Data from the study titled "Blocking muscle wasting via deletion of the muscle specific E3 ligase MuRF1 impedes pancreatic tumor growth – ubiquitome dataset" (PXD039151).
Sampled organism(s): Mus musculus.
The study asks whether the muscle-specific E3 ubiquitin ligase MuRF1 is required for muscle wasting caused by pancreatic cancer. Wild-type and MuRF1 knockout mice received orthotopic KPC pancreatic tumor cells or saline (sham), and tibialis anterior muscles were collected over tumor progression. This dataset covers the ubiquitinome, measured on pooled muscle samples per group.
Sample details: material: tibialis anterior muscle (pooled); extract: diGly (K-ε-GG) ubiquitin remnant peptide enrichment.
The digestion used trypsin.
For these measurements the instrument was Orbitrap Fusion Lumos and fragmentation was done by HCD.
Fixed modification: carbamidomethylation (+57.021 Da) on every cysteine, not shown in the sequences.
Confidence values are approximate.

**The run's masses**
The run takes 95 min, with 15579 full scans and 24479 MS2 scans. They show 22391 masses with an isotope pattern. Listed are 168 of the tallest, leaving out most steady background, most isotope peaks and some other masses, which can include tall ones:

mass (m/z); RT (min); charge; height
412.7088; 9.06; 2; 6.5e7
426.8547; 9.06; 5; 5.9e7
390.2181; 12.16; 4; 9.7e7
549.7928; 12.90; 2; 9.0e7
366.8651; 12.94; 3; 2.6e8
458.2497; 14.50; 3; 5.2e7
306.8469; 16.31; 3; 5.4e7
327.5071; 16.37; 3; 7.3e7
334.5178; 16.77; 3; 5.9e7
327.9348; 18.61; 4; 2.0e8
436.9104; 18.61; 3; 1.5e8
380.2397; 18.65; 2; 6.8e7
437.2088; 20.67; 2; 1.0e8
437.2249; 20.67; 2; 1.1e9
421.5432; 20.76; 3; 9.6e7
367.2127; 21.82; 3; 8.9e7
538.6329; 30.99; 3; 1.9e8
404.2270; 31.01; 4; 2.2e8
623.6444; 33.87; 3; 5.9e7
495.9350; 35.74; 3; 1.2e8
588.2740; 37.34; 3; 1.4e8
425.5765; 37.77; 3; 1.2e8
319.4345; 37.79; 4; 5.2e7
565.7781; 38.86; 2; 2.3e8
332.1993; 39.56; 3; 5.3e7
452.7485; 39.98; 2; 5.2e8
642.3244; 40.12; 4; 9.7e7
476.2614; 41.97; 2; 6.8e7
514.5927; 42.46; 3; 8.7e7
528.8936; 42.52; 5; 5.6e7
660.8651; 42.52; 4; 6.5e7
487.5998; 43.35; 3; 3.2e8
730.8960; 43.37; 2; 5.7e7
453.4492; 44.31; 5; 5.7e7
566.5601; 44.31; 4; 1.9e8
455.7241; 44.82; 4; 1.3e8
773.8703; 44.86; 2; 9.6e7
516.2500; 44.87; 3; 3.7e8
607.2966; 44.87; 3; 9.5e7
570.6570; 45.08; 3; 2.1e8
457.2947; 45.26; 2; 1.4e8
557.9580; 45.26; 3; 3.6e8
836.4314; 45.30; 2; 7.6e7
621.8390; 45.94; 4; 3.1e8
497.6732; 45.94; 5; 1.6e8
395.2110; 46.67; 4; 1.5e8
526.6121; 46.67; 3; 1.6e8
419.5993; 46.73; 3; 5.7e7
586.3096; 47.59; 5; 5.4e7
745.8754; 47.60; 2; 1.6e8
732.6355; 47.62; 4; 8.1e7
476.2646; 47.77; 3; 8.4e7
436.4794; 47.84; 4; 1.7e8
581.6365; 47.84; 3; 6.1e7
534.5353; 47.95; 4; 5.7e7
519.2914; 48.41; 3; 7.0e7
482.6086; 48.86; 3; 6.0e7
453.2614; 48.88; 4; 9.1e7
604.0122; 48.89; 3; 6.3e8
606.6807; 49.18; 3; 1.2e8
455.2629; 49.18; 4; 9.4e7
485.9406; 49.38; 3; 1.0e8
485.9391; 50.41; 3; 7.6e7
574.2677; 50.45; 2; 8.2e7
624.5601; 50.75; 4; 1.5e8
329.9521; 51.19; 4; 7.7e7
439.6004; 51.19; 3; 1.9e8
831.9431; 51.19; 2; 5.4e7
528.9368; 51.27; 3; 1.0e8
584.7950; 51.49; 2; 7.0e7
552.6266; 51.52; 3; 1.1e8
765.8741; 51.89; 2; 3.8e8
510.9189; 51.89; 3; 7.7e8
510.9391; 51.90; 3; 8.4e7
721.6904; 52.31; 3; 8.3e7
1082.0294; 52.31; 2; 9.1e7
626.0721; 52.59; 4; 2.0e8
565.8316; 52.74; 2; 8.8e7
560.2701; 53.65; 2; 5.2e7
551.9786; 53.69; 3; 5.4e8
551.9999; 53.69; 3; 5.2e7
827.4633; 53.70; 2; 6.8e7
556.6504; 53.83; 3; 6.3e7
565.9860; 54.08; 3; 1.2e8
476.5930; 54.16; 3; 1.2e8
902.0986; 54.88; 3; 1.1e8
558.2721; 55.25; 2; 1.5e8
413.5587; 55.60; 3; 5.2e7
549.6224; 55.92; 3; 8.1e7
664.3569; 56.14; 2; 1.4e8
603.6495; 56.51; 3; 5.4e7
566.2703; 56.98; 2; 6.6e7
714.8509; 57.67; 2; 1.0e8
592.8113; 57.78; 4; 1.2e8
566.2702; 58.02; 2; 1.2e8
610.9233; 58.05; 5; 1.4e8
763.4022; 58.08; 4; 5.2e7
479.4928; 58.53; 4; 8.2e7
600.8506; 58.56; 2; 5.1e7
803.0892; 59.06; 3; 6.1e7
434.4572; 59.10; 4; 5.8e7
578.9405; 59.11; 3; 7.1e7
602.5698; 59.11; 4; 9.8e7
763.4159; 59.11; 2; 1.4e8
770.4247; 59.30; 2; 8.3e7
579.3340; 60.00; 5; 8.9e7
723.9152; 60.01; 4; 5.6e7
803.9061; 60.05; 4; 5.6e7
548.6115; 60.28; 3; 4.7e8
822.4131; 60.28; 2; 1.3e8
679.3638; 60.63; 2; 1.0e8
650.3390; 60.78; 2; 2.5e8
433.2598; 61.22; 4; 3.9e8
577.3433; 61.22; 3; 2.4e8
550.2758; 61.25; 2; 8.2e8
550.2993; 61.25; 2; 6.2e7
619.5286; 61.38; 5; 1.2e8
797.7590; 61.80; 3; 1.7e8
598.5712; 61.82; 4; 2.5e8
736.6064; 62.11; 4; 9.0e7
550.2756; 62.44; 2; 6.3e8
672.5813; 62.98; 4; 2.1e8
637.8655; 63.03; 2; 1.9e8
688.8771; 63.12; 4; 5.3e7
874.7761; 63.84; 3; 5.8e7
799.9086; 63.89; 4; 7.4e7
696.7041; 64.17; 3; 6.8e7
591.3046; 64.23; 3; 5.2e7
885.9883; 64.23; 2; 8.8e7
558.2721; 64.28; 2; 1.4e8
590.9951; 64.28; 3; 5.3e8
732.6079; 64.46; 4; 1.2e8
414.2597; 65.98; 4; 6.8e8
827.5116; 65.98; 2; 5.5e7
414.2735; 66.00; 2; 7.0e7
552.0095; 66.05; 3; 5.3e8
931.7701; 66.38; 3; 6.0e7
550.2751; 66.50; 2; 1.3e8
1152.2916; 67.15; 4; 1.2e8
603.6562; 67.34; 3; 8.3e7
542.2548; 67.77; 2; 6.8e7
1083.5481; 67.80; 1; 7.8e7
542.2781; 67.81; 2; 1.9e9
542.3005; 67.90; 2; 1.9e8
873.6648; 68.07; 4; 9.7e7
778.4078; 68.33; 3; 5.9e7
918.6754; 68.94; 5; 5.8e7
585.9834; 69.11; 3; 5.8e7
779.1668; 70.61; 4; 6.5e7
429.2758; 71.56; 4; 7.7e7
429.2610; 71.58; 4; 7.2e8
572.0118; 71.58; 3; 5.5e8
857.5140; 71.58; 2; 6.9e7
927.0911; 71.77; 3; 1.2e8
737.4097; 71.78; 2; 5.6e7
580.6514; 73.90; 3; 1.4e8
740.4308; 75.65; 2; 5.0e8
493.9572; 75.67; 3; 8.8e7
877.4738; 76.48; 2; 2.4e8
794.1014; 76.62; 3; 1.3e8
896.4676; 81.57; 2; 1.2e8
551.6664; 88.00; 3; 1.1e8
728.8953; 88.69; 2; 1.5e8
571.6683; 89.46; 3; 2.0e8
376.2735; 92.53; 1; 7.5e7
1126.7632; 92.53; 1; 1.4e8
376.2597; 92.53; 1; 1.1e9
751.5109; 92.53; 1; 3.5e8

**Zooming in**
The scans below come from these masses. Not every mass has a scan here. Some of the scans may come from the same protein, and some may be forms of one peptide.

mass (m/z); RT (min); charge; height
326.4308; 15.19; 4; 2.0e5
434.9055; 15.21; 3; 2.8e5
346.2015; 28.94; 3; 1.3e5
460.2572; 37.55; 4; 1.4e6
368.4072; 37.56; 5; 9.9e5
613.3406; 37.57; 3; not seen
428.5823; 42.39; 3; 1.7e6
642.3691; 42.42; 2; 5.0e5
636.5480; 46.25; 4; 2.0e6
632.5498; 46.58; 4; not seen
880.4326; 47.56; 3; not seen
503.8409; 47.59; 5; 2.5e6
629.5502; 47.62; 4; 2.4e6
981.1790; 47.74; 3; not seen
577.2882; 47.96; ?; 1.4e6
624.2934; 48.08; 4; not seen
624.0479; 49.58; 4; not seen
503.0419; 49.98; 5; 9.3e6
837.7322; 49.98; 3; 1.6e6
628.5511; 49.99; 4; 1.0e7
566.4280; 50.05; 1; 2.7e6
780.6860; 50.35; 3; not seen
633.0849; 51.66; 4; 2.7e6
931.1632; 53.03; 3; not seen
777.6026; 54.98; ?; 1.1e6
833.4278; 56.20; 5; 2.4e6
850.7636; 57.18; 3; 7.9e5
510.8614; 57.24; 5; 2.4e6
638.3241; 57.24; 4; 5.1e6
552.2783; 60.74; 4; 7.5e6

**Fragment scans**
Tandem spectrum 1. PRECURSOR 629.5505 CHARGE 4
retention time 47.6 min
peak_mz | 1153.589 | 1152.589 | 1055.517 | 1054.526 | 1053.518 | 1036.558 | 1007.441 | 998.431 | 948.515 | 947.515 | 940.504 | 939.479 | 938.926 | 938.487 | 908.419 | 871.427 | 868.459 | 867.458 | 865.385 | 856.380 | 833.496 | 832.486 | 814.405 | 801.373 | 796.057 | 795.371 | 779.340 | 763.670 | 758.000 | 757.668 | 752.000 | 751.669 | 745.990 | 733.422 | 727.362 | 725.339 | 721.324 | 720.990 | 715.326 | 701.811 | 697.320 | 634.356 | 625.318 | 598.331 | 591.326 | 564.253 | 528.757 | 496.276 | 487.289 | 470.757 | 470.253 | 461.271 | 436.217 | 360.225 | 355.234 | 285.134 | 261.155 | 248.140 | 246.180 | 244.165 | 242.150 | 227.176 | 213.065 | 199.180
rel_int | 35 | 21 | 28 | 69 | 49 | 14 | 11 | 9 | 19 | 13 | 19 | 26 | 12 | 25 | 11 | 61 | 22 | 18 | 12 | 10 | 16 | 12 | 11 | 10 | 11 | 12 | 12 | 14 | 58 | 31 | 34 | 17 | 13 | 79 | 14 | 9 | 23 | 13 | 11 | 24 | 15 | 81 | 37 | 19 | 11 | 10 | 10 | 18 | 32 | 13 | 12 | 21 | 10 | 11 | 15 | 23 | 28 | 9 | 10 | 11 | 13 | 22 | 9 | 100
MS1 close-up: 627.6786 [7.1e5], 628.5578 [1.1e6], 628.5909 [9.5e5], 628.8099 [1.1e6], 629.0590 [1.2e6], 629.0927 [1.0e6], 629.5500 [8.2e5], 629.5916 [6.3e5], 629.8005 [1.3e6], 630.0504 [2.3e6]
Leading candidate: LIQFHFHW(+3.99)GSSDGQGSEHTVNK (85%)
From: Carbonic anhydrase 2 (Ca2, P00920)
Labelled peaks: 199.180 is a2 | 227.176 is b2 | 261.155 is y2 | 355.234 is b3 | 360.225 is y3 | 436.217 is y8^2 | 461.271 is y4 | 528.757 is y10^2 | 598.331 is y5 | 701.811 is y14^2 | 720.990 is y19^3 | 721.324 is y19^3+i | 763.670 is y20^3 | 801.373 is y21^3 | 814.405 is y7 | 856.380 is y16-18^2 | 865.385 is y16^2 | 871.427 is y8 | 938.926 is y17^2 | 998.431 is y18-18^2 | 1007.441 is y18^2 | 1152.589 is b9-18

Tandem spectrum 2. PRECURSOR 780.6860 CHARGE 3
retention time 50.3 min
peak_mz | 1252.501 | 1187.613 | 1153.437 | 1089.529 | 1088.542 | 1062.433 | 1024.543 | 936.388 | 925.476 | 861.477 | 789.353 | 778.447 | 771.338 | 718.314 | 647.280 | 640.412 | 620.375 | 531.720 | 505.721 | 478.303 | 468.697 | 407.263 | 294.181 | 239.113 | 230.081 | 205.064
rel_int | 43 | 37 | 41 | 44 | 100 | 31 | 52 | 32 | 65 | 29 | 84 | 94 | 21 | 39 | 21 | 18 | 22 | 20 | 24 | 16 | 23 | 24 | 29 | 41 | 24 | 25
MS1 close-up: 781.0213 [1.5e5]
Leading candidate: THSYGTAAM(+15.99)GCVYM(+15.99)GTAAALFK (99%)
From: NADH dehydrogenase [ubiquinone] 1 alpha subcomplex subunit 11 (Ndufa11, G5E814)
Labelled peaks: 205.064 is internal M(+15.99)G | 239.113 is b2 | 294.181 is y2 | 407.263 is y3 | 468.697 is b9^2 | 478.303 is y4 | 620.375 is y6 | 647.280 is b6 | 718.314 is b7 | 771.338 is b8-18 | 778.447 is y8 | 789.353 is b8 | 861.477 is y9-64 | 925.476 is y9 | 936.388 is b9 | 1024.543 is y10-64 | 1088.542 is y10 | 1153.437 is b11 | 1187.613 is y11 | 1252.501 is b12

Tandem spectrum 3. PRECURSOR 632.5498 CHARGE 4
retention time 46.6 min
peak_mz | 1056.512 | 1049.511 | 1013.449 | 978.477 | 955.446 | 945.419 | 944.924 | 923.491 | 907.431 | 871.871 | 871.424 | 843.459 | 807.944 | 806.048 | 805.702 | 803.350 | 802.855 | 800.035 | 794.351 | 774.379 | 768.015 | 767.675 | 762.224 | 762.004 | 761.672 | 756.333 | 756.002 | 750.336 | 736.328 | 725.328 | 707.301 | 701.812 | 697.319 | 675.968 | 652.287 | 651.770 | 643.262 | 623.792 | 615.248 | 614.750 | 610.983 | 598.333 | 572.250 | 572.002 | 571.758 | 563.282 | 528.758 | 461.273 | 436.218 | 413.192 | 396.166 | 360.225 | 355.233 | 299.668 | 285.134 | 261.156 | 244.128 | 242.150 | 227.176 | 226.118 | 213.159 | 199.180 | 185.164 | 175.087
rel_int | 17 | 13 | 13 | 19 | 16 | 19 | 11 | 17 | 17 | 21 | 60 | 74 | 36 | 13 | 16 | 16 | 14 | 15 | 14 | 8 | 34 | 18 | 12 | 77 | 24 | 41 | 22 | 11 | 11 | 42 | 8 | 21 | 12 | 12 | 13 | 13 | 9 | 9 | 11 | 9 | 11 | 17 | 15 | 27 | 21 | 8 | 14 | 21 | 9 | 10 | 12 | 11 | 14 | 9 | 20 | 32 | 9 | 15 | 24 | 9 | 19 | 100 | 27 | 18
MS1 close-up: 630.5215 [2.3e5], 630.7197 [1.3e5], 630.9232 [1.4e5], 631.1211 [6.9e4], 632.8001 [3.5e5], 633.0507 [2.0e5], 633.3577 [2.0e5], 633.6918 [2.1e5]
Relative to scan 1, the neutral mass is about 12.00 Da heavier. Shared peaks include scan 1's y2, y3, y4, y5, y8, y8^2, y10^2 and y14^2. Moved by the same mass, divided by the ion's charge: that scan's y17^2 to 944.924, y18^2 to 1013.449, y20^3 to 767.675.
Leading candidate: LIQFHFHW(+15.99)GSSDGQGSEHTVNK (90%)
From: Carbonic anhydrase 2 (Ca2, P00920)
Labelled peaks: 199.180 is a2 | 227.176 is b2 | 244.128 is y2-17 | 261.156 is y2 | 299.668 is y5^2 | 355.233 is b3 | 360.225 is y3 | 413.192 is internal QFH | 436.218 is y8^2 | 461.273 is y4 | 528.758 is y10^2 | 563.282 is b8^2 | 598.333 is y5 | 675.968 is y18^3 | 701.812 is y14^2 | 736.328 is b12^2 | 756.333 is b20^3 | 767.675 is y20^3 | 768.015 is y20^3+i | 794.351 is b21^3 | 802.855 is y15^2 | 803.350 is y15^2+i | 871.424 is y8 | 923.491 is b7 | 944.924 is y17^2 | 945.419 is y17^2+i | 1013.449 is y18^2 | 1056.512 is y10

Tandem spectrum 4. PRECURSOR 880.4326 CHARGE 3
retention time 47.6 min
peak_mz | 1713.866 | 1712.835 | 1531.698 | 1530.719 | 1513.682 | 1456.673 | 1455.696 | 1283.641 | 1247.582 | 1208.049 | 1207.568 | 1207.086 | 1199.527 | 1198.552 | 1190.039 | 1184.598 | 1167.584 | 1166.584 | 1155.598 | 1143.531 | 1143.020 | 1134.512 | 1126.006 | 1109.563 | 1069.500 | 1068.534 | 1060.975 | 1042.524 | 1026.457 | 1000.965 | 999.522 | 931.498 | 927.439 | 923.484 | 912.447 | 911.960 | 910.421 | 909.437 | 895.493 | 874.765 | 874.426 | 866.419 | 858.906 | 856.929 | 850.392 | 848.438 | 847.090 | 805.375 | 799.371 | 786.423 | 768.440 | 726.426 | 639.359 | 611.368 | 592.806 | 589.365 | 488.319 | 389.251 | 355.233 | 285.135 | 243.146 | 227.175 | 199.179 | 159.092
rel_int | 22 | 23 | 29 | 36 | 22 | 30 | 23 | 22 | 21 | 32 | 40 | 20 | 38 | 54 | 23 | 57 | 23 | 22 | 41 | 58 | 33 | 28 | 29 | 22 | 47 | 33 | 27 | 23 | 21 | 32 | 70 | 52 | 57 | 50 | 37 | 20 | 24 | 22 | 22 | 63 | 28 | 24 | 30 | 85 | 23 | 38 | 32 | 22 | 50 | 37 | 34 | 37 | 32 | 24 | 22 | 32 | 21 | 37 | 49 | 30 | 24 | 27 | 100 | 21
Relative to scan 3, this peptide measures about 112.11 Da heavier. Recurring here: scan 3's b2, b3 and b7. Moved by the same mass, divided by the ion's charge: that scan's y15^2 to 858.906 (y16^2 here), y17^2 to 1000.965 (y18^2 here), y18^2 to 1069.500 (y19^2 here).
Leading candidate: LIQFHFHWGSSDGQGSEHTVNKK (99%)
From: Carbonic anhydrase 2 (Ca2, P00920)
Labelled peaks: 159.092 is imm W | 199.179 is a2 | 227.175 is b2 | 243.146 is internal NK | 285.135 is internal FH | 355.233 is b3 | 389.251 is y3 | 488.319 is y4 | 589.365 is y5 | 592.806 is y11^2 | 611.368 is a5 | 639.359 is b5 | 726.426 is y6 | 786.423 is b6 | 850.392 is y16-17^2 | 858.906 is y16^2 | 874.426 is parent-18^3 | 874.765 is parent-17^3 | 895.493 is a7 | 923.484 is b7 | 927.439 is y17^2 | 999.522 is y9 | 1000.965 is y18^2 | 1060.975 is y19-17^2 | 1069.500 is y19^2 | 1109.563 is b8 | 1126.006 is b20^2 | 1134.512 is y20-17^2 | 1143.020 is y20^2 | 1143.531 is y20^2+i | 1166.584 is b9 | 1167.584 is y11-17 | 1184.598 is y11 | 1198.552 is y21-17^2 | 1455.696 is b12 | 1456.673 is y14-17 | 1513.682 is y15-17 | 1530.719 is y15

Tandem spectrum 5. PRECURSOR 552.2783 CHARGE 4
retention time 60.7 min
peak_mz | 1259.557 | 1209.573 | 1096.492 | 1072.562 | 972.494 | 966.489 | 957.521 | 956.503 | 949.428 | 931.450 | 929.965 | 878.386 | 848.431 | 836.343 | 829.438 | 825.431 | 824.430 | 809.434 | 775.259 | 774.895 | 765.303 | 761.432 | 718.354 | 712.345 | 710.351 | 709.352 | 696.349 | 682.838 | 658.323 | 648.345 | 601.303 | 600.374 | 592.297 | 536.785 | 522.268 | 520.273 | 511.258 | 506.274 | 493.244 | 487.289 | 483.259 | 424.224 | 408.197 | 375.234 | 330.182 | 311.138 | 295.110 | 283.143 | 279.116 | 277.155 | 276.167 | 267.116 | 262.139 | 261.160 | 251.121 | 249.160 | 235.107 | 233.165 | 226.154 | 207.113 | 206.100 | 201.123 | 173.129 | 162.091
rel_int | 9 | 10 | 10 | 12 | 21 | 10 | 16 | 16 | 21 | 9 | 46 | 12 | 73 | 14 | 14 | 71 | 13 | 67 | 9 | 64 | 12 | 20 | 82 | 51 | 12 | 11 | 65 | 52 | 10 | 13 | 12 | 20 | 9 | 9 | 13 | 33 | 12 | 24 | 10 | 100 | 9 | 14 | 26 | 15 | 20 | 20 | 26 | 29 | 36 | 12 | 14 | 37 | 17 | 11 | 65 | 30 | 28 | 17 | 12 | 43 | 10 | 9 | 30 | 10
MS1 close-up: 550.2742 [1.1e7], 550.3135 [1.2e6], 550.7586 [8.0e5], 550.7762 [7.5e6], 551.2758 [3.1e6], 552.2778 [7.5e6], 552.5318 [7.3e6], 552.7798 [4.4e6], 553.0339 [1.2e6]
Leading candidate: FSLYFLAYEDKNDIPKDK (90%)
From: Lactoylglutathione lyase (Glo1, Q9CPU0)
Labelled peaks: 173.129 is internal SL-28 | 201.123 is internal SL | 207.113 is a2 | 226.154 is internal PK | 233.165 is internal FL-28 | 235.107 is b2 | 261.160 is internal FL | 262.139 is y2 | 277.155 is y7^3 | 283.143 is internal YF-28 | 311.138 is internal YF | 330.182 is b3-18 | 424.224 is internal LYF | 483.259 is a4 | 487.289 is y4 | 493.244 is b4-18 | 511.258 is b4 | 536.785 is y9^2 | 592.297 is y10-18^2 | 600.374 is y5 | 601.303 is y10^2 | 658.323 is b5 | 682.838 is y11^2 | 709.352 is y12-18^2 | 718.354 is y12^2 | 774.895 is y13^2 | 824.430 is b7-18 | 829.438 is y7 | 848.431 is y14^2 | 929.965 is y15^2 | 957.521 is y8 | 1072.562 is y9

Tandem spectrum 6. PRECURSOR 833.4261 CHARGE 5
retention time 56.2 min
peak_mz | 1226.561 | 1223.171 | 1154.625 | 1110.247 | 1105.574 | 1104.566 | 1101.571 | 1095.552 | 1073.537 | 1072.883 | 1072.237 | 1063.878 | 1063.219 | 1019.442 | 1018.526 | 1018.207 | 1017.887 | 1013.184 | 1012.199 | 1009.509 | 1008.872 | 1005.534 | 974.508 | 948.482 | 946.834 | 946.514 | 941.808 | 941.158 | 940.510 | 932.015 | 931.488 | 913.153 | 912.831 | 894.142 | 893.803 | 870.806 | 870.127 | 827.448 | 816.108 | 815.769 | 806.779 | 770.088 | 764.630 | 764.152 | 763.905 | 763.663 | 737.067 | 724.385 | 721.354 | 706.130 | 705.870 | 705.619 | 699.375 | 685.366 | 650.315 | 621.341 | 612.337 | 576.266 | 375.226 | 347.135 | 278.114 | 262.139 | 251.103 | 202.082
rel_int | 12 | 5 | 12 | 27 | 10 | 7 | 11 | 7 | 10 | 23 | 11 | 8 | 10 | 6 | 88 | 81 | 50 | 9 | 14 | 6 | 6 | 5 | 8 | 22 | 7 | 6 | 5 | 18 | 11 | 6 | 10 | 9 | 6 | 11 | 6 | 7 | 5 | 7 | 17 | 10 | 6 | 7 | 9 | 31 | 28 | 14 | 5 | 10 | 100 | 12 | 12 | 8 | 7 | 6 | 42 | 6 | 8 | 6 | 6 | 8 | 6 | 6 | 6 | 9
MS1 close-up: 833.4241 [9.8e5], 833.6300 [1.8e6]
Leading candidate: none found

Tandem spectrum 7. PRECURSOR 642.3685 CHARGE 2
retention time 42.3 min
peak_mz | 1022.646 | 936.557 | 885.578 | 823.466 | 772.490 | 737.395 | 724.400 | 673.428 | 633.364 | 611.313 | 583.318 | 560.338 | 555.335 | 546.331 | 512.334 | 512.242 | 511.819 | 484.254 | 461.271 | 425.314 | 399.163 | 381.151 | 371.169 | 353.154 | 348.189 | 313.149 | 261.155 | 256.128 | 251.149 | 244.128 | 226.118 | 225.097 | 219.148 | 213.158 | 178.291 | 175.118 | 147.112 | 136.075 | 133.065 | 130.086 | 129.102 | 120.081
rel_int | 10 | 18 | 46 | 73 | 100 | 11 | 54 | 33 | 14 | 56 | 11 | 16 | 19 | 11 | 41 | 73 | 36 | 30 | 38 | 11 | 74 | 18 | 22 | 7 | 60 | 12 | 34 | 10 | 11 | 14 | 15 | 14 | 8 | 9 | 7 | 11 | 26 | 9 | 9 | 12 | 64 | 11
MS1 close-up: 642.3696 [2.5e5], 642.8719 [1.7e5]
Leading candidate: SSSHIVLVISNK (99%)
From: Trifunctional purine biosynthetic protein adenosine-3 (Gart, Q64737)
Labelled peaks: 129.102 is y1-18 | 130.086 is y1-17 | 147.112 is y1 | 213.158 is internal IV | 225.097 is internal SH | 244.128 is y2-17 | 251.149 is internal HI | 261.155 is y2 | 348.189 is y3 | 371.169 is a4 | 381.151 is b4-18 | 399.163 is b4 | 425.314 is internal IVLV | 461.271 is y4 | 484.254 is a5 | 511.819 is y9^2 | 512.242 is b5 | 546.331 is y10-18^2 | 555.335 is y10^2 | 560.338 is y5 | 583.318 is a6 | 611.313 is b6 | 633.364 is parent-18^2 | 673.428 is y6 | 724.400 is b7 | 772.490 is y7 | 823.466 is b8 | 885.578 is y8 | 936.557 is b9 | 1022.646 is y9

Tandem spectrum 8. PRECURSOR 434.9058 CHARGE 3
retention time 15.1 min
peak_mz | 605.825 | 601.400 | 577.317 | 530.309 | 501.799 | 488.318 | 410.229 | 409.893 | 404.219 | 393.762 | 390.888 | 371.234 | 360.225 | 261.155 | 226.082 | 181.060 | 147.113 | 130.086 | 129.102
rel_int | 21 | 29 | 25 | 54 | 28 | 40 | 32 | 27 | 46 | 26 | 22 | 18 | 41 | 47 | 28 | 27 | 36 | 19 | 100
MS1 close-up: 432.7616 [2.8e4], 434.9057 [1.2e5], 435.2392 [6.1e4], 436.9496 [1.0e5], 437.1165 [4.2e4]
Leading candidate: ENSEK(+114.04)IKVNK (99%)
From: 26S proteasome regulatory subunit 6A (Psmc3, O88685)
Labelled peaks: 129.102 is y1-18 | 130.086 is y1-17 | 147.113 is y1 | 226.082 is b2-18 | 261.155 is y2 | 360.225 is y3 | 488.318 is y4 | 530.309 is y8^2 | 601.400 is y5

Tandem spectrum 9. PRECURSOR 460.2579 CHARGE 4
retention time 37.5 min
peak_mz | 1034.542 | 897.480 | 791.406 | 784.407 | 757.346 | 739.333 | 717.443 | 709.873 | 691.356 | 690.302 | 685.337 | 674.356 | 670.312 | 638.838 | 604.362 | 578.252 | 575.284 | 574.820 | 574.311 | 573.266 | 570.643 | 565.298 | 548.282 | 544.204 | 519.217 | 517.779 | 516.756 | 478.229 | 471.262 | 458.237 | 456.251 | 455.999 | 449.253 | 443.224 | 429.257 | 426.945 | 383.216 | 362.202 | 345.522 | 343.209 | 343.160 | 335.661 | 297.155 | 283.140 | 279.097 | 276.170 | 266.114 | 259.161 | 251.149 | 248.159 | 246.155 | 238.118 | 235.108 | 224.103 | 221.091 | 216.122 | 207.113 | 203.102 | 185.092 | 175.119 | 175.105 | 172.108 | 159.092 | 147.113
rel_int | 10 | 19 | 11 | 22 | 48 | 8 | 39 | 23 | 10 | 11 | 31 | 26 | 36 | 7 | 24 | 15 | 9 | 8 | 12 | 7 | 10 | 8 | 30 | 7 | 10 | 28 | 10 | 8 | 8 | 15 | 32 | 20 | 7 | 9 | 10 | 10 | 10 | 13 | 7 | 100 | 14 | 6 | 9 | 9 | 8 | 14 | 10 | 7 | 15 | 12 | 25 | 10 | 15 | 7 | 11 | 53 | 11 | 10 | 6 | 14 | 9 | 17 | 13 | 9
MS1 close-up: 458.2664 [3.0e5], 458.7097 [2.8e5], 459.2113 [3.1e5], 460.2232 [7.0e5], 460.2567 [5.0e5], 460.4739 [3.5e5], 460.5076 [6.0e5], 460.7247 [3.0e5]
Leading candidate: KKYAAELHLVHWNTK (99%)
From: Carbonic anhydrase 2 (Ca2, P00920)
Labelled peaks: 147.113 is y1 | 159.092 is imm W | 246.155 is b4^2 | 248.159 is y2 | 345.522 is y8^3 | 362.202 is y3 | 383.216 is y9^3 | 449.253 is y7^2 | 455.999 is parent-17^4 | 456.251 is parent-17^4+i | 471.262 is b8^2 | 517.779 is y8^2 | 548.282 is y4 | 570.643 is y14^3 | 574.311 is y9^2 | 638.838 is y10^2 | 674.356 is y11^2 | 685.337 is y5 | 709.873 is y12^2 | 784.407 is y6 | 791.406 is y13^2 | 897.480 is y7 | 1034.542 is y8
Probably mixed in: NGKYDLDFKSPDDPAR [z=4] - 175.119 is y1 | 343.209 is y3 | 458.237 is y4 | 578.252 is b5 | 670.312 is y6 | 757.346 is y7

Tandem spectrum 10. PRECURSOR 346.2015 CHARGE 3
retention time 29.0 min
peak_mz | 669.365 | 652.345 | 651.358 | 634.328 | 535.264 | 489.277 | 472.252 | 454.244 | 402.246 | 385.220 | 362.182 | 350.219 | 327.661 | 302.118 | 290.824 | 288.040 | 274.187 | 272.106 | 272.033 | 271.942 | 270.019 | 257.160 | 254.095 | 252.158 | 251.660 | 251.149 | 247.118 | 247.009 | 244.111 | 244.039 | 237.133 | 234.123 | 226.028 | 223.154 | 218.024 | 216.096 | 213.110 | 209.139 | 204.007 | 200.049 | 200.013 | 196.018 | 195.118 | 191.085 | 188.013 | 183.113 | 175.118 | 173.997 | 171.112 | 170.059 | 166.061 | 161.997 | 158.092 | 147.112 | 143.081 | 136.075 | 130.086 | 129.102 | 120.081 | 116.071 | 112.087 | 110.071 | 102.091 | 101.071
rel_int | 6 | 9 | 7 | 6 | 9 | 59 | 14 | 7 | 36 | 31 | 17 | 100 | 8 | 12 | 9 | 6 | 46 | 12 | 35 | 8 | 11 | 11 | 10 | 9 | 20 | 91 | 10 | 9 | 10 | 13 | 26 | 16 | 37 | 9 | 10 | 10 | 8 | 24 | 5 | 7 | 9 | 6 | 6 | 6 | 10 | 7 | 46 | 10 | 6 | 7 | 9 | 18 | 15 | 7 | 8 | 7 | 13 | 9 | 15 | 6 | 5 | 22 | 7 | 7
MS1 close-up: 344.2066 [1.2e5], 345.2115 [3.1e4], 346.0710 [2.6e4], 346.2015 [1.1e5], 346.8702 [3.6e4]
Leading candidate: LHVPTSQVR (99%)
From: Myotilin (Myot, Q9JIF9)
Labelled peaks: 101.071 is imm Q | 110.071 is imm H | 112.087 is imm R-17 | 158.092 is y1-17 | 175.118 is y1 | 209.139 is internal HV-28 | 216.096 is internal SQ | 223.154 is a2 | 237.133 is internal HV | 251.149 is b2 | 257.160 is y2-17 | 274.187 is y2 | 350.219 is b3 | 385.220 is y3-17 | 402.246 is y3 | 472.252 is y4-17 | 489.277 is y4 | 669.365 is y6-18

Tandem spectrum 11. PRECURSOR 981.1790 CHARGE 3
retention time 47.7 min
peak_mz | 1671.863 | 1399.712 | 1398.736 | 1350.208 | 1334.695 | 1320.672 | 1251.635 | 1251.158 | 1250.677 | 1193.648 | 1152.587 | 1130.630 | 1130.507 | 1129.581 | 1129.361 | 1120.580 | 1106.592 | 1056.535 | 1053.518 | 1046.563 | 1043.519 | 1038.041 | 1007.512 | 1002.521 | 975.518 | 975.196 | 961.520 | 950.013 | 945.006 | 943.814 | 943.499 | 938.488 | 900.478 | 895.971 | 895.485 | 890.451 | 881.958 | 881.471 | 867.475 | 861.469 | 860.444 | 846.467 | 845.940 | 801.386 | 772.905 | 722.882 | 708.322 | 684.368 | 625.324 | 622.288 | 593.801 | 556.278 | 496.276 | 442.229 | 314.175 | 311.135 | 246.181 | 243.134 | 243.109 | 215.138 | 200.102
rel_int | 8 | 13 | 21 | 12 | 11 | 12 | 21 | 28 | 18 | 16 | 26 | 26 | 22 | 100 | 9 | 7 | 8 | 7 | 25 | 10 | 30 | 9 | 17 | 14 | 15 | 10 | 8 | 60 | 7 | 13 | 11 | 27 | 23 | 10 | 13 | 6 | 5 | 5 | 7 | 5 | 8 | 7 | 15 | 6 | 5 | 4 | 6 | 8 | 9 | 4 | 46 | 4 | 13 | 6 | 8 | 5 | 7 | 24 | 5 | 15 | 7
Leading candidate: IEAQNKPFDAK(+114.04)TSVFVAEPKESYVK via the M+2 peak (80%) / IEAQNKPFDAKTSVFVAEPK(+114.04)ESYVK via the M+2 peak (10%)
From: Myosin-8 (Myh8, P13542)
Labelled peaks (best match): 215.138 is a2 | 243.134 is b2 | 246.181 is y2 | 314.175 is b3 | 442.229 is b4 | 496.276 is y4 | 556.278 is b5 | 625.324 is y5 | 684.368 is b6 | 895.971 is b15^2 | 1043.519 is b9

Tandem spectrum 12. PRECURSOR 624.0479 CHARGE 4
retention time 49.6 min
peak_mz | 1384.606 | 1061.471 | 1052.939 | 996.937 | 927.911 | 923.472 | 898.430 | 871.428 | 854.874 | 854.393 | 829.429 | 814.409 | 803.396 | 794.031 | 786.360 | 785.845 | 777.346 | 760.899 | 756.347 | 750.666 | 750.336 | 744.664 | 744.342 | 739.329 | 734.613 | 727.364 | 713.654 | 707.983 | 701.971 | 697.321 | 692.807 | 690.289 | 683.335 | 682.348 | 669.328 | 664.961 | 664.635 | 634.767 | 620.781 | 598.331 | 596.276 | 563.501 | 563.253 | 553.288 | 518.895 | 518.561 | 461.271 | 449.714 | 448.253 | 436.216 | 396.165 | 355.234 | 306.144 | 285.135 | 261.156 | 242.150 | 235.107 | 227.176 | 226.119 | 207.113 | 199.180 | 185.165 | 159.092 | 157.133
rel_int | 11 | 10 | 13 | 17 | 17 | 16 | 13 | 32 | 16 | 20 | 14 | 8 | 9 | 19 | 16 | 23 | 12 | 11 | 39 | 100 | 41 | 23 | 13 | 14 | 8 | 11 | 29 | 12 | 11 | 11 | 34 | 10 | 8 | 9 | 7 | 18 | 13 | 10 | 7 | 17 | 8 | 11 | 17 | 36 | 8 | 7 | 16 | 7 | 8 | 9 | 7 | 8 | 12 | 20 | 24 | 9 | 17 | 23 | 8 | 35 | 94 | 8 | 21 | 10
Relative to scan 1, this peptide measures about 22.01 Da lighter. Recurring here: scan 1's b2, b3, y2, y4, y5, y7, y8 and y8^2. Moved by the same mass, divided by the ion's charge: scan 1's y17^2 to 927.911, y19^3 to 713.654, y20^3 to 756.347, y21^3 to 794.031.
Leading candidate: LIQFHFHWGSSD(-18.01)GQGSEHTVNK (55%) / LIQFHFHWGSS(-18.01)DGQGSEHTVNK (30%)
From: Carbonic anhydrase 2 (Ca2, P00920)
Labelled peaks (best match): 159.092 is imm W | 199.180 is a2 | 227.176 is b2 | 242.150 is internal IQ | 261.156 is y2 | 285.135 is internal FH | 355.234 is b3 | 436.216 is y8^2 | 461.271 is y4 | 598.331 is y5 | 620.781 is y12^2 | 664.635 is y18^3 | 692.807 is y14^2 | 713.654 is y19^3 | 727.364 is y6 | 739.329 is b13-17^2 | 756.347 is y20^3 | 785.845 is y15^2 | 794.031 is y21^3 | 814.409 is y7 | 871.428 is y8 | 927.911 is y17^2 | 1061.471 is y19-17^2 | 1384.606 is y14

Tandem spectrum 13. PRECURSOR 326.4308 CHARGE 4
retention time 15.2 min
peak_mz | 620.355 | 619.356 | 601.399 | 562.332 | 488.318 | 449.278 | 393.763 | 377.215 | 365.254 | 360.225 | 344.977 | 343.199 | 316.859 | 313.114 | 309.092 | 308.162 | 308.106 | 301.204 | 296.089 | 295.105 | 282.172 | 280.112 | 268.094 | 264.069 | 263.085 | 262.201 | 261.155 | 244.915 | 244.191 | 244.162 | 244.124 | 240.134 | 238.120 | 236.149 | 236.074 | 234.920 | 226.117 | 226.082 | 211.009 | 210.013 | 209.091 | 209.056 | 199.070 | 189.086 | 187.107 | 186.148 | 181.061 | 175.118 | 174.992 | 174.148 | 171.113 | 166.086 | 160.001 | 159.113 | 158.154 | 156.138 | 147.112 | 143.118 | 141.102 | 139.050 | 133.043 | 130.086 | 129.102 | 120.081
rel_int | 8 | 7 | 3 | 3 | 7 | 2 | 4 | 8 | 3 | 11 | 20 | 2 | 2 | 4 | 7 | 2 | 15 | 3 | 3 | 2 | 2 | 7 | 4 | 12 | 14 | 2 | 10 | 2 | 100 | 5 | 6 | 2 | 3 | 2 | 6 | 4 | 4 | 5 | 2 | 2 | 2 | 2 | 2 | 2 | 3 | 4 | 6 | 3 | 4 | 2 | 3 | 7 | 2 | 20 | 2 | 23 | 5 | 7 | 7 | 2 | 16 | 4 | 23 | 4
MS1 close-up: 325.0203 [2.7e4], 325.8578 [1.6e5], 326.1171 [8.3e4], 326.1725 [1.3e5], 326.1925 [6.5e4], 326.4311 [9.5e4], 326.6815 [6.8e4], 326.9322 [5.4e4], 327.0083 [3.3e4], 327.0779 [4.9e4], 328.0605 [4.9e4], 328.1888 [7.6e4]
The same neutral mass as scan 8, at another charge and at about the same time. The peaks in common include scan 8's y1, y2, y3, y4 and y5.
Leading candidate: ENSEK(+114.04)IKVNK (90%)
From: 26S proteasome regulatory subunit 6A (Psmc3, O88685)
Labelled peaks: 129.102 is y1-18 | 130.086 is y1-17 | 147.112 is y1 | 226.082 is b2-18 | 236.149 is y4-17^2 | 261.155 is y2 | 301.204 is y5^2 | 313.114 is b3-18 | 343.199 is y3-17 | 360.225 is y3 | 488.318 is y4 | 601.399 is y5

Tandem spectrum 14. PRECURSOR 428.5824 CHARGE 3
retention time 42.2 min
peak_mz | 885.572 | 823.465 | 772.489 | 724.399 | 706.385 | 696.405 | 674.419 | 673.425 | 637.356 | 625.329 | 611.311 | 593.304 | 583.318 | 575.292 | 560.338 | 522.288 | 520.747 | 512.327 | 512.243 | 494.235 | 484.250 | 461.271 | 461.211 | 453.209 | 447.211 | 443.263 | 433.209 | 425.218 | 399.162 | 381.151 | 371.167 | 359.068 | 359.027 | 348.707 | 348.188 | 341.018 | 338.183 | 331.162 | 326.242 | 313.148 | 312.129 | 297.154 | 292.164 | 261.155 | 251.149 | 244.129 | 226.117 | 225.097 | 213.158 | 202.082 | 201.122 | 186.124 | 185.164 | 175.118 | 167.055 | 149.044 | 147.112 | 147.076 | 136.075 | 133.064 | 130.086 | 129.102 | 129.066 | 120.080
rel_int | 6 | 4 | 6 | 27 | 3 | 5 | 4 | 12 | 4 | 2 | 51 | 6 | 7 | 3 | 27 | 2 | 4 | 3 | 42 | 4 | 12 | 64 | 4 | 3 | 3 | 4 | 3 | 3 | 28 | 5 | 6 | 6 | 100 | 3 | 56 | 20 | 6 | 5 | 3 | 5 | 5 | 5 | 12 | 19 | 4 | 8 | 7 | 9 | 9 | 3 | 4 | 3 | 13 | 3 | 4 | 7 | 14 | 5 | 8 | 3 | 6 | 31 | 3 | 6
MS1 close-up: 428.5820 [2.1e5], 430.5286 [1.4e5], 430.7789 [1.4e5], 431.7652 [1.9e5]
Same neutral mass as scan 7, in a different charge state and at about the same time. The peaks in common include that scan's y1, y2, y3, y4, y5, y6, y7 and y8.
Leading candidate: SSSHIVLVISNK (99%)
From: Trifunctional purine biosynthetic protein adenosine-3 (Gart, Q64737)
Labelled peaks: 129.102 is y1-18 | 130.086 is y1-17 | 147.076 is a2 | 147.112 is y1 | 185.164 is internal IV-28 | 201.122 is internal IS | 202.082 is internal SN | 213.158 is internal IV | 225.097 is internal SH | 244.129 is y2-17 | 251.149 is internal HI | 261.155 is y2 | 297.154 is b6-18^2 | 312.129 is internal SSH | 326.242 is internal IVL | 331.162 is y3-17 | 338.183 is internal SHI | 348.188 is y3 | 371.167 is a4 | 381.151 is b4-18 | 399.162 is b4 | 443.263 is y4-18 | 461.271 is y4 | 484.250 is a5 | 494.235 is b5-18 | 512.243 is b5 | 560.338 is y5 | 583.318 is a6 | 593.304 is b6-18 | 611.311 is b6 | 673.425 is y6 | 696.405 is a7 | 706.385 is b7-18 | 724.399 is b7 | 772.489 is y7 | 823.465 is b8 | 885.572 is y8

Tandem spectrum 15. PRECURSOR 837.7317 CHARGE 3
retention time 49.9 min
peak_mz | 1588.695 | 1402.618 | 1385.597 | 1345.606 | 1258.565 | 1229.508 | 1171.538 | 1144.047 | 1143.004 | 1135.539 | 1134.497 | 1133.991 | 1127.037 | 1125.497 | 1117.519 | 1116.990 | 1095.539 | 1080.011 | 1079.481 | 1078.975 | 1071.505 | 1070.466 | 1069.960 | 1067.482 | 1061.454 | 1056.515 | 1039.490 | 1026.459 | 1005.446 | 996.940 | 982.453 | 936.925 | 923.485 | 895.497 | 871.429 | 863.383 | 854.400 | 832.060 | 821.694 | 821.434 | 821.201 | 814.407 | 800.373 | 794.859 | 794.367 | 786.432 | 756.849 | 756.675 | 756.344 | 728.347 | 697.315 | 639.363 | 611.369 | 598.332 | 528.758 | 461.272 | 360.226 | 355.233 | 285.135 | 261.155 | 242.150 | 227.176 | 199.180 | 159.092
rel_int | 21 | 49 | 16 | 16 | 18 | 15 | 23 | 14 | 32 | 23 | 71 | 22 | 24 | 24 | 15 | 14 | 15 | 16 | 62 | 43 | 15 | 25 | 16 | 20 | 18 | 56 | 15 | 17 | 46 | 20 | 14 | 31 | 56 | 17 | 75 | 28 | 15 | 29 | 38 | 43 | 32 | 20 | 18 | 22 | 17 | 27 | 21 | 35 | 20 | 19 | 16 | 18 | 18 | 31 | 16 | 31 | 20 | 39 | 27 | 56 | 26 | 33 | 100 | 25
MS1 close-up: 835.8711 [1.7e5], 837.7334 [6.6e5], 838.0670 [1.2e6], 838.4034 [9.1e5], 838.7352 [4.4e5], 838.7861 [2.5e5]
Against scan 1, this peptide measures about 4.00 Da lighter. The peaks in common include that scan's b3, y2, y3, y4, y5, y7, y8 and y10^2. Shifted by that mass, divided by the ion's charge: scan 1's y16^2 to 863.383, y17^2 to 936.925, y18^2 to 1005.446.
Leading candidate: LIQFHFHWGSSDGQGSEHTVNK (99%)
From: Carbonic anhydrase 2 (Ca2, P00920)
Labelled peaks: 159.092 is imm W | 199.180 is a2 | 227.176 is b2 | 242.150 is internal IQ | 261.155 is y2 | 285.135 is internal FH | 355.233 is b3 | 360.226 is y3 | 461.272 is y4 | 528.758 is y10^2 | 598.332 is y5 | 611.369 is a5 | 639.363 is b5 | 728.347 is b12^2 | 756.849 is b13^2 | 786.432 is b6 | 794.859 is y15^2 | 814.407 is y7 | 832.060 is parent-17^3 | 854.400 is y8-17 | 863.383 is y16^2 | 871.429 is y8 | 895.497 is a7 | 923.485 is b7 | 936.925 is y17^2 | 982.453 is y9-17 | 996.940 is y18-17^2 | 1005.446 is y18^2 | 1039.490 is y10-17 | 1056.515 is y10 | 1067.482 is b19-18^2 | 1069.960 is y19-18^2 | 1070.466 is y19-17^2 | 1078.975 is y19^2 | 1079.481 is y19^2+i | 1117.519 is b20-17^2 | 1133.991 is y20-18^2 | 1134.497 is y20-17^2 | 1143.004 is y20^2 | 1171.538 is y11 | 1258.565 is y12 | 1345.606 is y13 | 1385.597 is y14-17 | 1402.618 is y14 | 1588.695 is y15

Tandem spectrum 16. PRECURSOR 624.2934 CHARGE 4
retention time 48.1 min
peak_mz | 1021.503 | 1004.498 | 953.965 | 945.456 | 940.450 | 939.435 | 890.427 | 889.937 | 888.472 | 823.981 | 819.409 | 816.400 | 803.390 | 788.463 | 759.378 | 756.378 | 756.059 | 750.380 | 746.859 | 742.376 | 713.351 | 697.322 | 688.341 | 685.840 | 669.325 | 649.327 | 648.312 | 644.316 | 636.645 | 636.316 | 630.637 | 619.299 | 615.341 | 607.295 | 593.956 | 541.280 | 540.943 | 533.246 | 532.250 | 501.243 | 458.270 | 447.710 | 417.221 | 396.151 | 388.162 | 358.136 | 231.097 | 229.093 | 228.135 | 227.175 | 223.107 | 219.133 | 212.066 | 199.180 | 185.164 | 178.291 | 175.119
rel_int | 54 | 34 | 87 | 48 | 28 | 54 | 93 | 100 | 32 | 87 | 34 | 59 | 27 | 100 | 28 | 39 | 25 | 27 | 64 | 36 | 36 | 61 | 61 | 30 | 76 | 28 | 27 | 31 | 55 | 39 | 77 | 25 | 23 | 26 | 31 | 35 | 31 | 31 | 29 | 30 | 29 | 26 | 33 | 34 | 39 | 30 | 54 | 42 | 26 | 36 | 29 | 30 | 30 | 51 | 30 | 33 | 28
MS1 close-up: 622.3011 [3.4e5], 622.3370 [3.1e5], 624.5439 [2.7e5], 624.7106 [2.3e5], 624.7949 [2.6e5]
Leading candidate: NNEMVQFNTDRISLYHDNAGR (99%)
From: Myotilin (Myot, Q9JIF9)
Labelled peaks: 175.119 is y1 | 212.066 is b2-17 | 229.093 is b2 | 358.136 is b3 | 417.221 is y4 | 532.250 is y5 | 636.316 is y16^3 | 636.645 is y16^3+i | 750.380 is y13-18^2 | 759.378 is y13^2 | 816.400 is y14^2 | 889.937 is y15^2 | 945.456 is y8 | 953.965 is y16^2

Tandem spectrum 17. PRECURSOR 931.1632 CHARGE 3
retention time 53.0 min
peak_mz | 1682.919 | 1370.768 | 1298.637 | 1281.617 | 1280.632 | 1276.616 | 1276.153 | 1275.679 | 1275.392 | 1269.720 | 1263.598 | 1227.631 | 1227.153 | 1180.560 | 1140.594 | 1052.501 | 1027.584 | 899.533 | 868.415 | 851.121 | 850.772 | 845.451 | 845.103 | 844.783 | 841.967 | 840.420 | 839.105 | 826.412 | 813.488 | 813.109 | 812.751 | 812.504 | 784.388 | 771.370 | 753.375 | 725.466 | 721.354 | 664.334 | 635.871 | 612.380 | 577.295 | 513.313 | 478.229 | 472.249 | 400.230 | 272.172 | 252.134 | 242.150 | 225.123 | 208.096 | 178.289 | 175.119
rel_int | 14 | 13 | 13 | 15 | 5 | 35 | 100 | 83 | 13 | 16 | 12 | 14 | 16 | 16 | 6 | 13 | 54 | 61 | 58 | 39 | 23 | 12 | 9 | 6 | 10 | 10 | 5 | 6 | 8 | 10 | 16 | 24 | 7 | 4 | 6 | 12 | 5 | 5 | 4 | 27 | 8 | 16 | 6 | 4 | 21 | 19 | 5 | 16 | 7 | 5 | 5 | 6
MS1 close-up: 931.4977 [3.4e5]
Leading candidate: LQPPGPEVSGFPSQTK(+114.04)QSSIVIQPR (99%)
From: Myotilin (Myot, Q9JIF9)
Labelled peaks: 175.119 is y1 | 225.123 is b2-17 | 242.150 is b2 | 252.134 is internal PPG | 272.172 is y2 | 400.230 is y3 | 472.249 is internal QTK(+114.04) | 478.229 is internal PPGPE | 513.313 is y4 | 577.295 is internal PPGPEV | 612.380 is y5 | 725.466 is y6 | 812.504 is y7 | 841.967 is y14^2 | 899.533 is y8 | 1027.584 is y9 | 1227.153 is y22^2 | 1269.720 is y10 | 1275.679 is y23^2 | 1276.616 is b13-17 | 1370.768 is y11 | 1682.919 is y14

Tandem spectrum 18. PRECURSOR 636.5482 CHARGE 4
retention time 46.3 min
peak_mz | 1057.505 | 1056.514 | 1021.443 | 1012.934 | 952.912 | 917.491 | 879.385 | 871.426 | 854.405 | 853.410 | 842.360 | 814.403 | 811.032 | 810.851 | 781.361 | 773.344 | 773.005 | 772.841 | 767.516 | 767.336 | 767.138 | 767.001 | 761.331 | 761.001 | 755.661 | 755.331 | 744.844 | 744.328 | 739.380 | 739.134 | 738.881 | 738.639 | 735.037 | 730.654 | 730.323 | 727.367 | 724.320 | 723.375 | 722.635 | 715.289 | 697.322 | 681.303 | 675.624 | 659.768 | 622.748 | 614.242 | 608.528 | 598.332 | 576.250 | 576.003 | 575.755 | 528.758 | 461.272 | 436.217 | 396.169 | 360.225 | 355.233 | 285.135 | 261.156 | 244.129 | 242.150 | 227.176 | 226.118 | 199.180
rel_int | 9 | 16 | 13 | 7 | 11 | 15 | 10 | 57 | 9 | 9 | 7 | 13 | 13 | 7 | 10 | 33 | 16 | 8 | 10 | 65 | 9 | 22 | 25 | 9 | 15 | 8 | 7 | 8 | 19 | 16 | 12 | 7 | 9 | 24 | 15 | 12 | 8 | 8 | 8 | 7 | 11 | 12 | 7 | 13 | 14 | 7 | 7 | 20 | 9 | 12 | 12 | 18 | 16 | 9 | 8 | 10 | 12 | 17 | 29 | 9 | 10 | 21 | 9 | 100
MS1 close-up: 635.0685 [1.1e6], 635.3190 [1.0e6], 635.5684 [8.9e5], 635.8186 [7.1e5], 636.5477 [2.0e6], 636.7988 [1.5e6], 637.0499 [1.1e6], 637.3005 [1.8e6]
Against scan 15, the neutral mass is about 31.99 Da heavier. Recurring here: that scan's y2, y3, y4, y5, y7, y8, y10 and y10^2. Shifted by that mass, divided by the ion's charge: scan 15's b12^2 to 744.328, b13^2 to 772.841, y15^2 to 810.851, y16^2 to 879.385, y17^2 to 952.912.
Leading candidate: LIQFHFHW(+31.99)GSSDGQGSEHTVNK (80%)
From: Carbonic anhydrase 2 (Ca2, P00920), if the peptide is right
Labelled peaks: 199.180 is a2 | 227.176 is b2 | 242.150 is internal IQ | 244.129 is y2-17 | 261.156 is y2 | 285.135 is internal FH | 355.233 is b3 | 360.225 is y3 | 436.217 is y8^2 | 461.272 is y4 | 528.758 is y10^2 | 598.332 is y5 | 681.303 is y18^3 | 727.367 is y6 | 730.323 is y19^3 | 730.654 is y19^3+i | 744.328 is b12^2 | 772.841 is b13^2 | 773.005 is y20^3 | 773.344 is y20^3+i | 810.851 is y15^2 | 814.403 is y7 | 853.410 is y8-18 | 854.405 is y8-17 | 871.426 is y8 | 879.385 is y16^2 | 952.912 is y17^2 | 1012.934 is y18-17^2 | 1021.443 is y18^2 | 1056.514 is y10

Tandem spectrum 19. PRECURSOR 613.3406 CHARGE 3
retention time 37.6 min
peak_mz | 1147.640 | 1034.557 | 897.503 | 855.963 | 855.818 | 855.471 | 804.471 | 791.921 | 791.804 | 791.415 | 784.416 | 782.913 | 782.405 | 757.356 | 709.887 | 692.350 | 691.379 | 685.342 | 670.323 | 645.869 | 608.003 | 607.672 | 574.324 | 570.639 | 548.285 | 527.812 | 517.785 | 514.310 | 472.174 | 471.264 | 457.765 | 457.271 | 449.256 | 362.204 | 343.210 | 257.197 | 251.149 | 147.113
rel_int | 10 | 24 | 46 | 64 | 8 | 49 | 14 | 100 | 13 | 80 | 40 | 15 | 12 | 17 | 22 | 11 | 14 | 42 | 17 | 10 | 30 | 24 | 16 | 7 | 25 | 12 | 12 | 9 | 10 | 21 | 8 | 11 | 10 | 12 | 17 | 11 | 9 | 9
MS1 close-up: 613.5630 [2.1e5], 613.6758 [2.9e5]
The same neutral mass as scan 9, in a different charge state and at about the same time. Recurring here: scan 9's y5, y6, y7^2, y8, y8^2, y9^2, y12^2 and y13^2.
Leading candidate: KKYAAELHLVHWNTK (99%)
From: Carbonic anhydrase 2 (Ca2, P00920)
Labelled peaks: 147.113 is y1 | 251.149 is internal LH | 257.197 is b2 | 362.204 is y3 | 449.256 is y7^2 | 471.264 is b8^2 | 517.785 is y8^2 | 527.812 is b9^2 | 548.285 is y4 | 574.324 is y9^2 | 607.672 is parent-17^3 | 608.003 is parent-17^3+i | 645.869 is b11^2 | 685.342 is y5 | 691.379 is b6 | 709.887 is y12^2 | 782.405 is y13-18^2 | 782.913 is y13-17^2 | 784.416 is y6 | 791.415 is y13^2 | 791.921 is y13^2+i | 804.471 is b7 | 855.471 is y14^2 | 897.503 is y7 | 1034.557 is y8 | 1147.640 is y9

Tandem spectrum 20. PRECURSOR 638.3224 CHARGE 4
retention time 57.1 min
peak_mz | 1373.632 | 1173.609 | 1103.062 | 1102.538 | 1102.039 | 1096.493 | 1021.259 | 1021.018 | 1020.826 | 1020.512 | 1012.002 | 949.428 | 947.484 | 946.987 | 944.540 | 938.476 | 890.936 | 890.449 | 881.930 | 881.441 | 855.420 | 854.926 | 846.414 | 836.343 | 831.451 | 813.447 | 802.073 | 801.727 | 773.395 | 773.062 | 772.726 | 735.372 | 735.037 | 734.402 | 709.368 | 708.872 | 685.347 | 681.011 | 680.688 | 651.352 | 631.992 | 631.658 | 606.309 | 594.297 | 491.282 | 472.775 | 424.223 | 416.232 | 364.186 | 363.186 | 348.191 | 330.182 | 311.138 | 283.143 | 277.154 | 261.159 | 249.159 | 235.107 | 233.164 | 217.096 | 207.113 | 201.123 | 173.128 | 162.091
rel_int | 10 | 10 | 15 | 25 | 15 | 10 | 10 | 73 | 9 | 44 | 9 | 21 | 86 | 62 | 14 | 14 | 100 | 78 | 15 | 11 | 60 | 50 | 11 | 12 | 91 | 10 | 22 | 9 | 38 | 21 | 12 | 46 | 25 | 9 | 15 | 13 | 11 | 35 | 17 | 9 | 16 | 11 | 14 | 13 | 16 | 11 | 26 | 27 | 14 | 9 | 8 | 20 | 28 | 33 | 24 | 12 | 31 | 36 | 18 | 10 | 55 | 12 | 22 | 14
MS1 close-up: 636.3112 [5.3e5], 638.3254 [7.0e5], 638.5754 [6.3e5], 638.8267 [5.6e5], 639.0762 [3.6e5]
Against scan 5, this peptide measures about 344.18 Da heavier. Shared peaks include that scan's b2. Shifted by that mass, divided by the ion's charge: that scan's y2 to 606.309 (y5 here), y4 to 831.451 (y7 here), y5 to 944.540 (y8 here), y7 to 1173.609 (y10 here), y9^2 to 708.872 (y12^2 here).
Leading candidate: FSLYFLAYEDKNDIPKDKSEK (99%)
From: Lactoylglutathione lyase (Glo1, Q9CPU0)
Labelled peaks: 173.128 is internal SL-28 | 201.123 is internal SL | 207.113 is a2 | 217.096 is b2-18 | 233.164 is internal FL-28 | 235.107 is b2 | 249.159 is internal LY-28 | 261.159 is internal FL | 277.154 is internal LY | 283.143 is internal YF-28 | 311.138 is internal YF | 330.182 is b3-18 | 348.191 is b3 | 363.186 is y3 | 364.186 is internal SLY | 416.232 is y7^2 | 424.223 is internal LYF | 472.775 is y8^2 | 491.282 is y4 | 606.309 is y5 | 631.658 is y16^3 | 631.992 is y16^3+i | 651.352 is y11^2 | 680.688 is y17^3 | 685.347 is internal PKDKSE | 708.872 is y12^2 | 709.368 is y12^2+i | 734.402 is y6 | 735.037 is y18^3 | 735.372 is y18^3+i | 772.726 is y19^3 | 773.062 is y19^3+i | 773.395 is y13^2 | 801.727 is y20^3 | 802.073 is b20^3 | 813.447 is y7-18 | 831.451 is y7 | 846.414 is y14-17^2 | 854.926 is y14^2 | 855.420 is y14^2+i | 881.441 is y15-18^2 | 881.930 is y15-17^2 | 890.449 is y15^2 | 938.476 is y16-17^2 | 944.540 is y8 | 946.987 is y16^2 | 947.484 is y16^2+i | 1012.002 is y17-17^2 | 1020.512 is y17^2 | 1021.018 is y17^2+i | 1102.039 is y18^2 | 1102.538 is y18^2+i | 1173.609 is y10

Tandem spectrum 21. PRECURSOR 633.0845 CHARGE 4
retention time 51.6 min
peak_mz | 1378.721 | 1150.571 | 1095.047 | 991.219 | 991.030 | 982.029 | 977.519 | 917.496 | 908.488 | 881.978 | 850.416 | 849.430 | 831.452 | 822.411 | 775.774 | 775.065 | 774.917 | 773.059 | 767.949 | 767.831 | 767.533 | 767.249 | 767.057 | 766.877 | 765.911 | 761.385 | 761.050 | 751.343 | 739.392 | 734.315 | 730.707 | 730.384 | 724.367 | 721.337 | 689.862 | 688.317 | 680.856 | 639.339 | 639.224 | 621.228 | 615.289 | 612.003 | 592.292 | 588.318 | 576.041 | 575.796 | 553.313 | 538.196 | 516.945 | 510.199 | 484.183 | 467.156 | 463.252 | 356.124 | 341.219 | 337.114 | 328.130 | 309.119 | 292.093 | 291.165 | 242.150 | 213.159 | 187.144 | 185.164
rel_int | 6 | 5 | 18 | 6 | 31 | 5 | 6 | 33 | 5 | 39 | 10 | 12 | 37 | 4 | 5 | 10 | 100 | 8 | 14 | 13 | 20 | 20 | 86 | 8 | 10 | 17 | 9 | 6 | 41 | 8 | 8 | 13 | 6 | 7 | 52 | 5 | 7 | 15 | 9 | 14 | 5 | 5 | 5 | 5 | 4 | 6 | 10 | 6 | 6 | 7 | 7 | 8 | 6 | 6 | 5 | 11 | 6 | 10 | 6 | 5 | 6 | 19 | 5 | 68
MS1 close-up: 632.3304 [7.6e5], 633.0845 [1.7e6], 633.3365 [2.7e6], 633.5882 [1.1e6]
Leading candidate: unidentified

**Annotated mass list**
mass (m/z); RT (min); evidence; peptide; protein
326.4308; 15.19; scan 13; ENSEK(+114.04)IKVNK; Psmc3
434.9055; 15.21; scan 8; ENSEK(+114.04)IKVNK; Psmc3
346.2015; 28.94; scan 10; LHVPTSQVR; Myot
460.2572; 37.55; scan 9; KKYAAELHLVHWNTK; Ca2
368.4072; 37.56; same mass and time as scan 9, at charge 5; KKYAAELHLVHWNTK; Ca2
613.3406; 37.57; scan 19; KKYAAELHLVHWNTK; Ca2
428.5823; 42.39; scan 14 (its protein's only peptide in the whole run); SSSHIVLVISNK; Gart (rests on one peptide)
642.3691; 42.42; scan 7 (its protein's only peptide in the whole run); SSSHIVLVISNK; Gart (rests on one peptide)
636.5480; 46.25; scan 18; LIQFHFHW(+31.99)GSSDGQGSEHTVNK (uncertain); Ca2, if the peptide is right
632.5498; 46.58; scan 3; LIQFHFHW(+15.99)GSSDGQGSEHTVNK; Ca2
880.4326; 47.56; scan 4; LIQFHFHWGSSDGQGSEHTVNKK; Ca2
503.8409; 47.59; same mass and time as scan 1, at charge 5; LIQFHFHW(+3.99)GSSDGQGSEHTVNK; Ca2
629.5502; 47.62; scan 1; LIQFHFHW(+3.99)GSSDGQGSEHTVNK; Ca2
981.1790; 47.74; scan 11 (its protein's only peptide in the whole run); IEAQNKPFDAK(+114.04)TSVFVAEPKESYVK via the M+2 peak (site uncertain); Myh8 (rests on one peptide)
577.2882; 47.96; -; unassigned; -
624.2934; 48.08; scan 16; NNEMVQFNTDRISLYHDNAGR; Myot
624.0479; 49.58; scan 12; LIQFHFHWGSSD(-18.01)GQGSEHTVNK (site uncertain); Ca2
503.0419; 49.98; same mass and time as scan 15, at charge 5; LIQFHFHWGSSDGQGSEHTVNK; Ca2
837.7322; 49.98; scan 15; LIQFHFHWGSSDGQGSEHTVNK; Ca2
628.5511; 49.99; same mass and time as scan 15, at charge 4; LIQFHFHWGSSDGQGSEHTVNK; Ca2
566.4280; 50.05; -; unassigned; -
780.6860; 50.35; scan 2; THSYGTAAM(+15.99)GCVYM(+15.99)GTAAALFK; Ndufa11
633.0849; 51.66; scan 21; unassigned; -
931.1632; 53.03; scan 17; LQPPGPEVSGFPSQTK(+114.04)QSSIVIQPR; Myot
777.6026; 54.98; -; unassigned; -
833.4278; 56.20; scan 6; unassigned; -
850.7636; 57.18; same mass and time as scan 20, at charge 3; FSLYFLAYEDKNDIPKDKSEK; Glo1
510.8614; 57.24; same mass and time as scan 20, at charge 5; FSLYFLAYEDKNDIPKDKSEK; Glo1
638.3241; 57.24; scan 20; FSLYFLAYEDKNDIPKDKSEK; Glo1
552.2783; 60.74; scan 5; FSLYFLAYEDKNDIPKDK; Glo1

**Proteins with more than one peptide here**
- Scans 1, 3, 4, 9, 12, 15 and 19: 3 peptides of Carbonic anhydrase 2 (Ca2, P00920). These scans cover residues 90-126 of its 260 residues. Scan 18 may belong here too.
- Scans 5 and 20: 2 peptides of Lactoylglutathione lyase (Glo1, Q9CPU0). These scans cover residues 68-88 of its 184 residues.
- Scans 10, 16 and 17: 3 peptides of Myotilin (Myot, Q9JIF9). These scans cover residues 21-45, 218-226 and 383-403 of its 496 residues.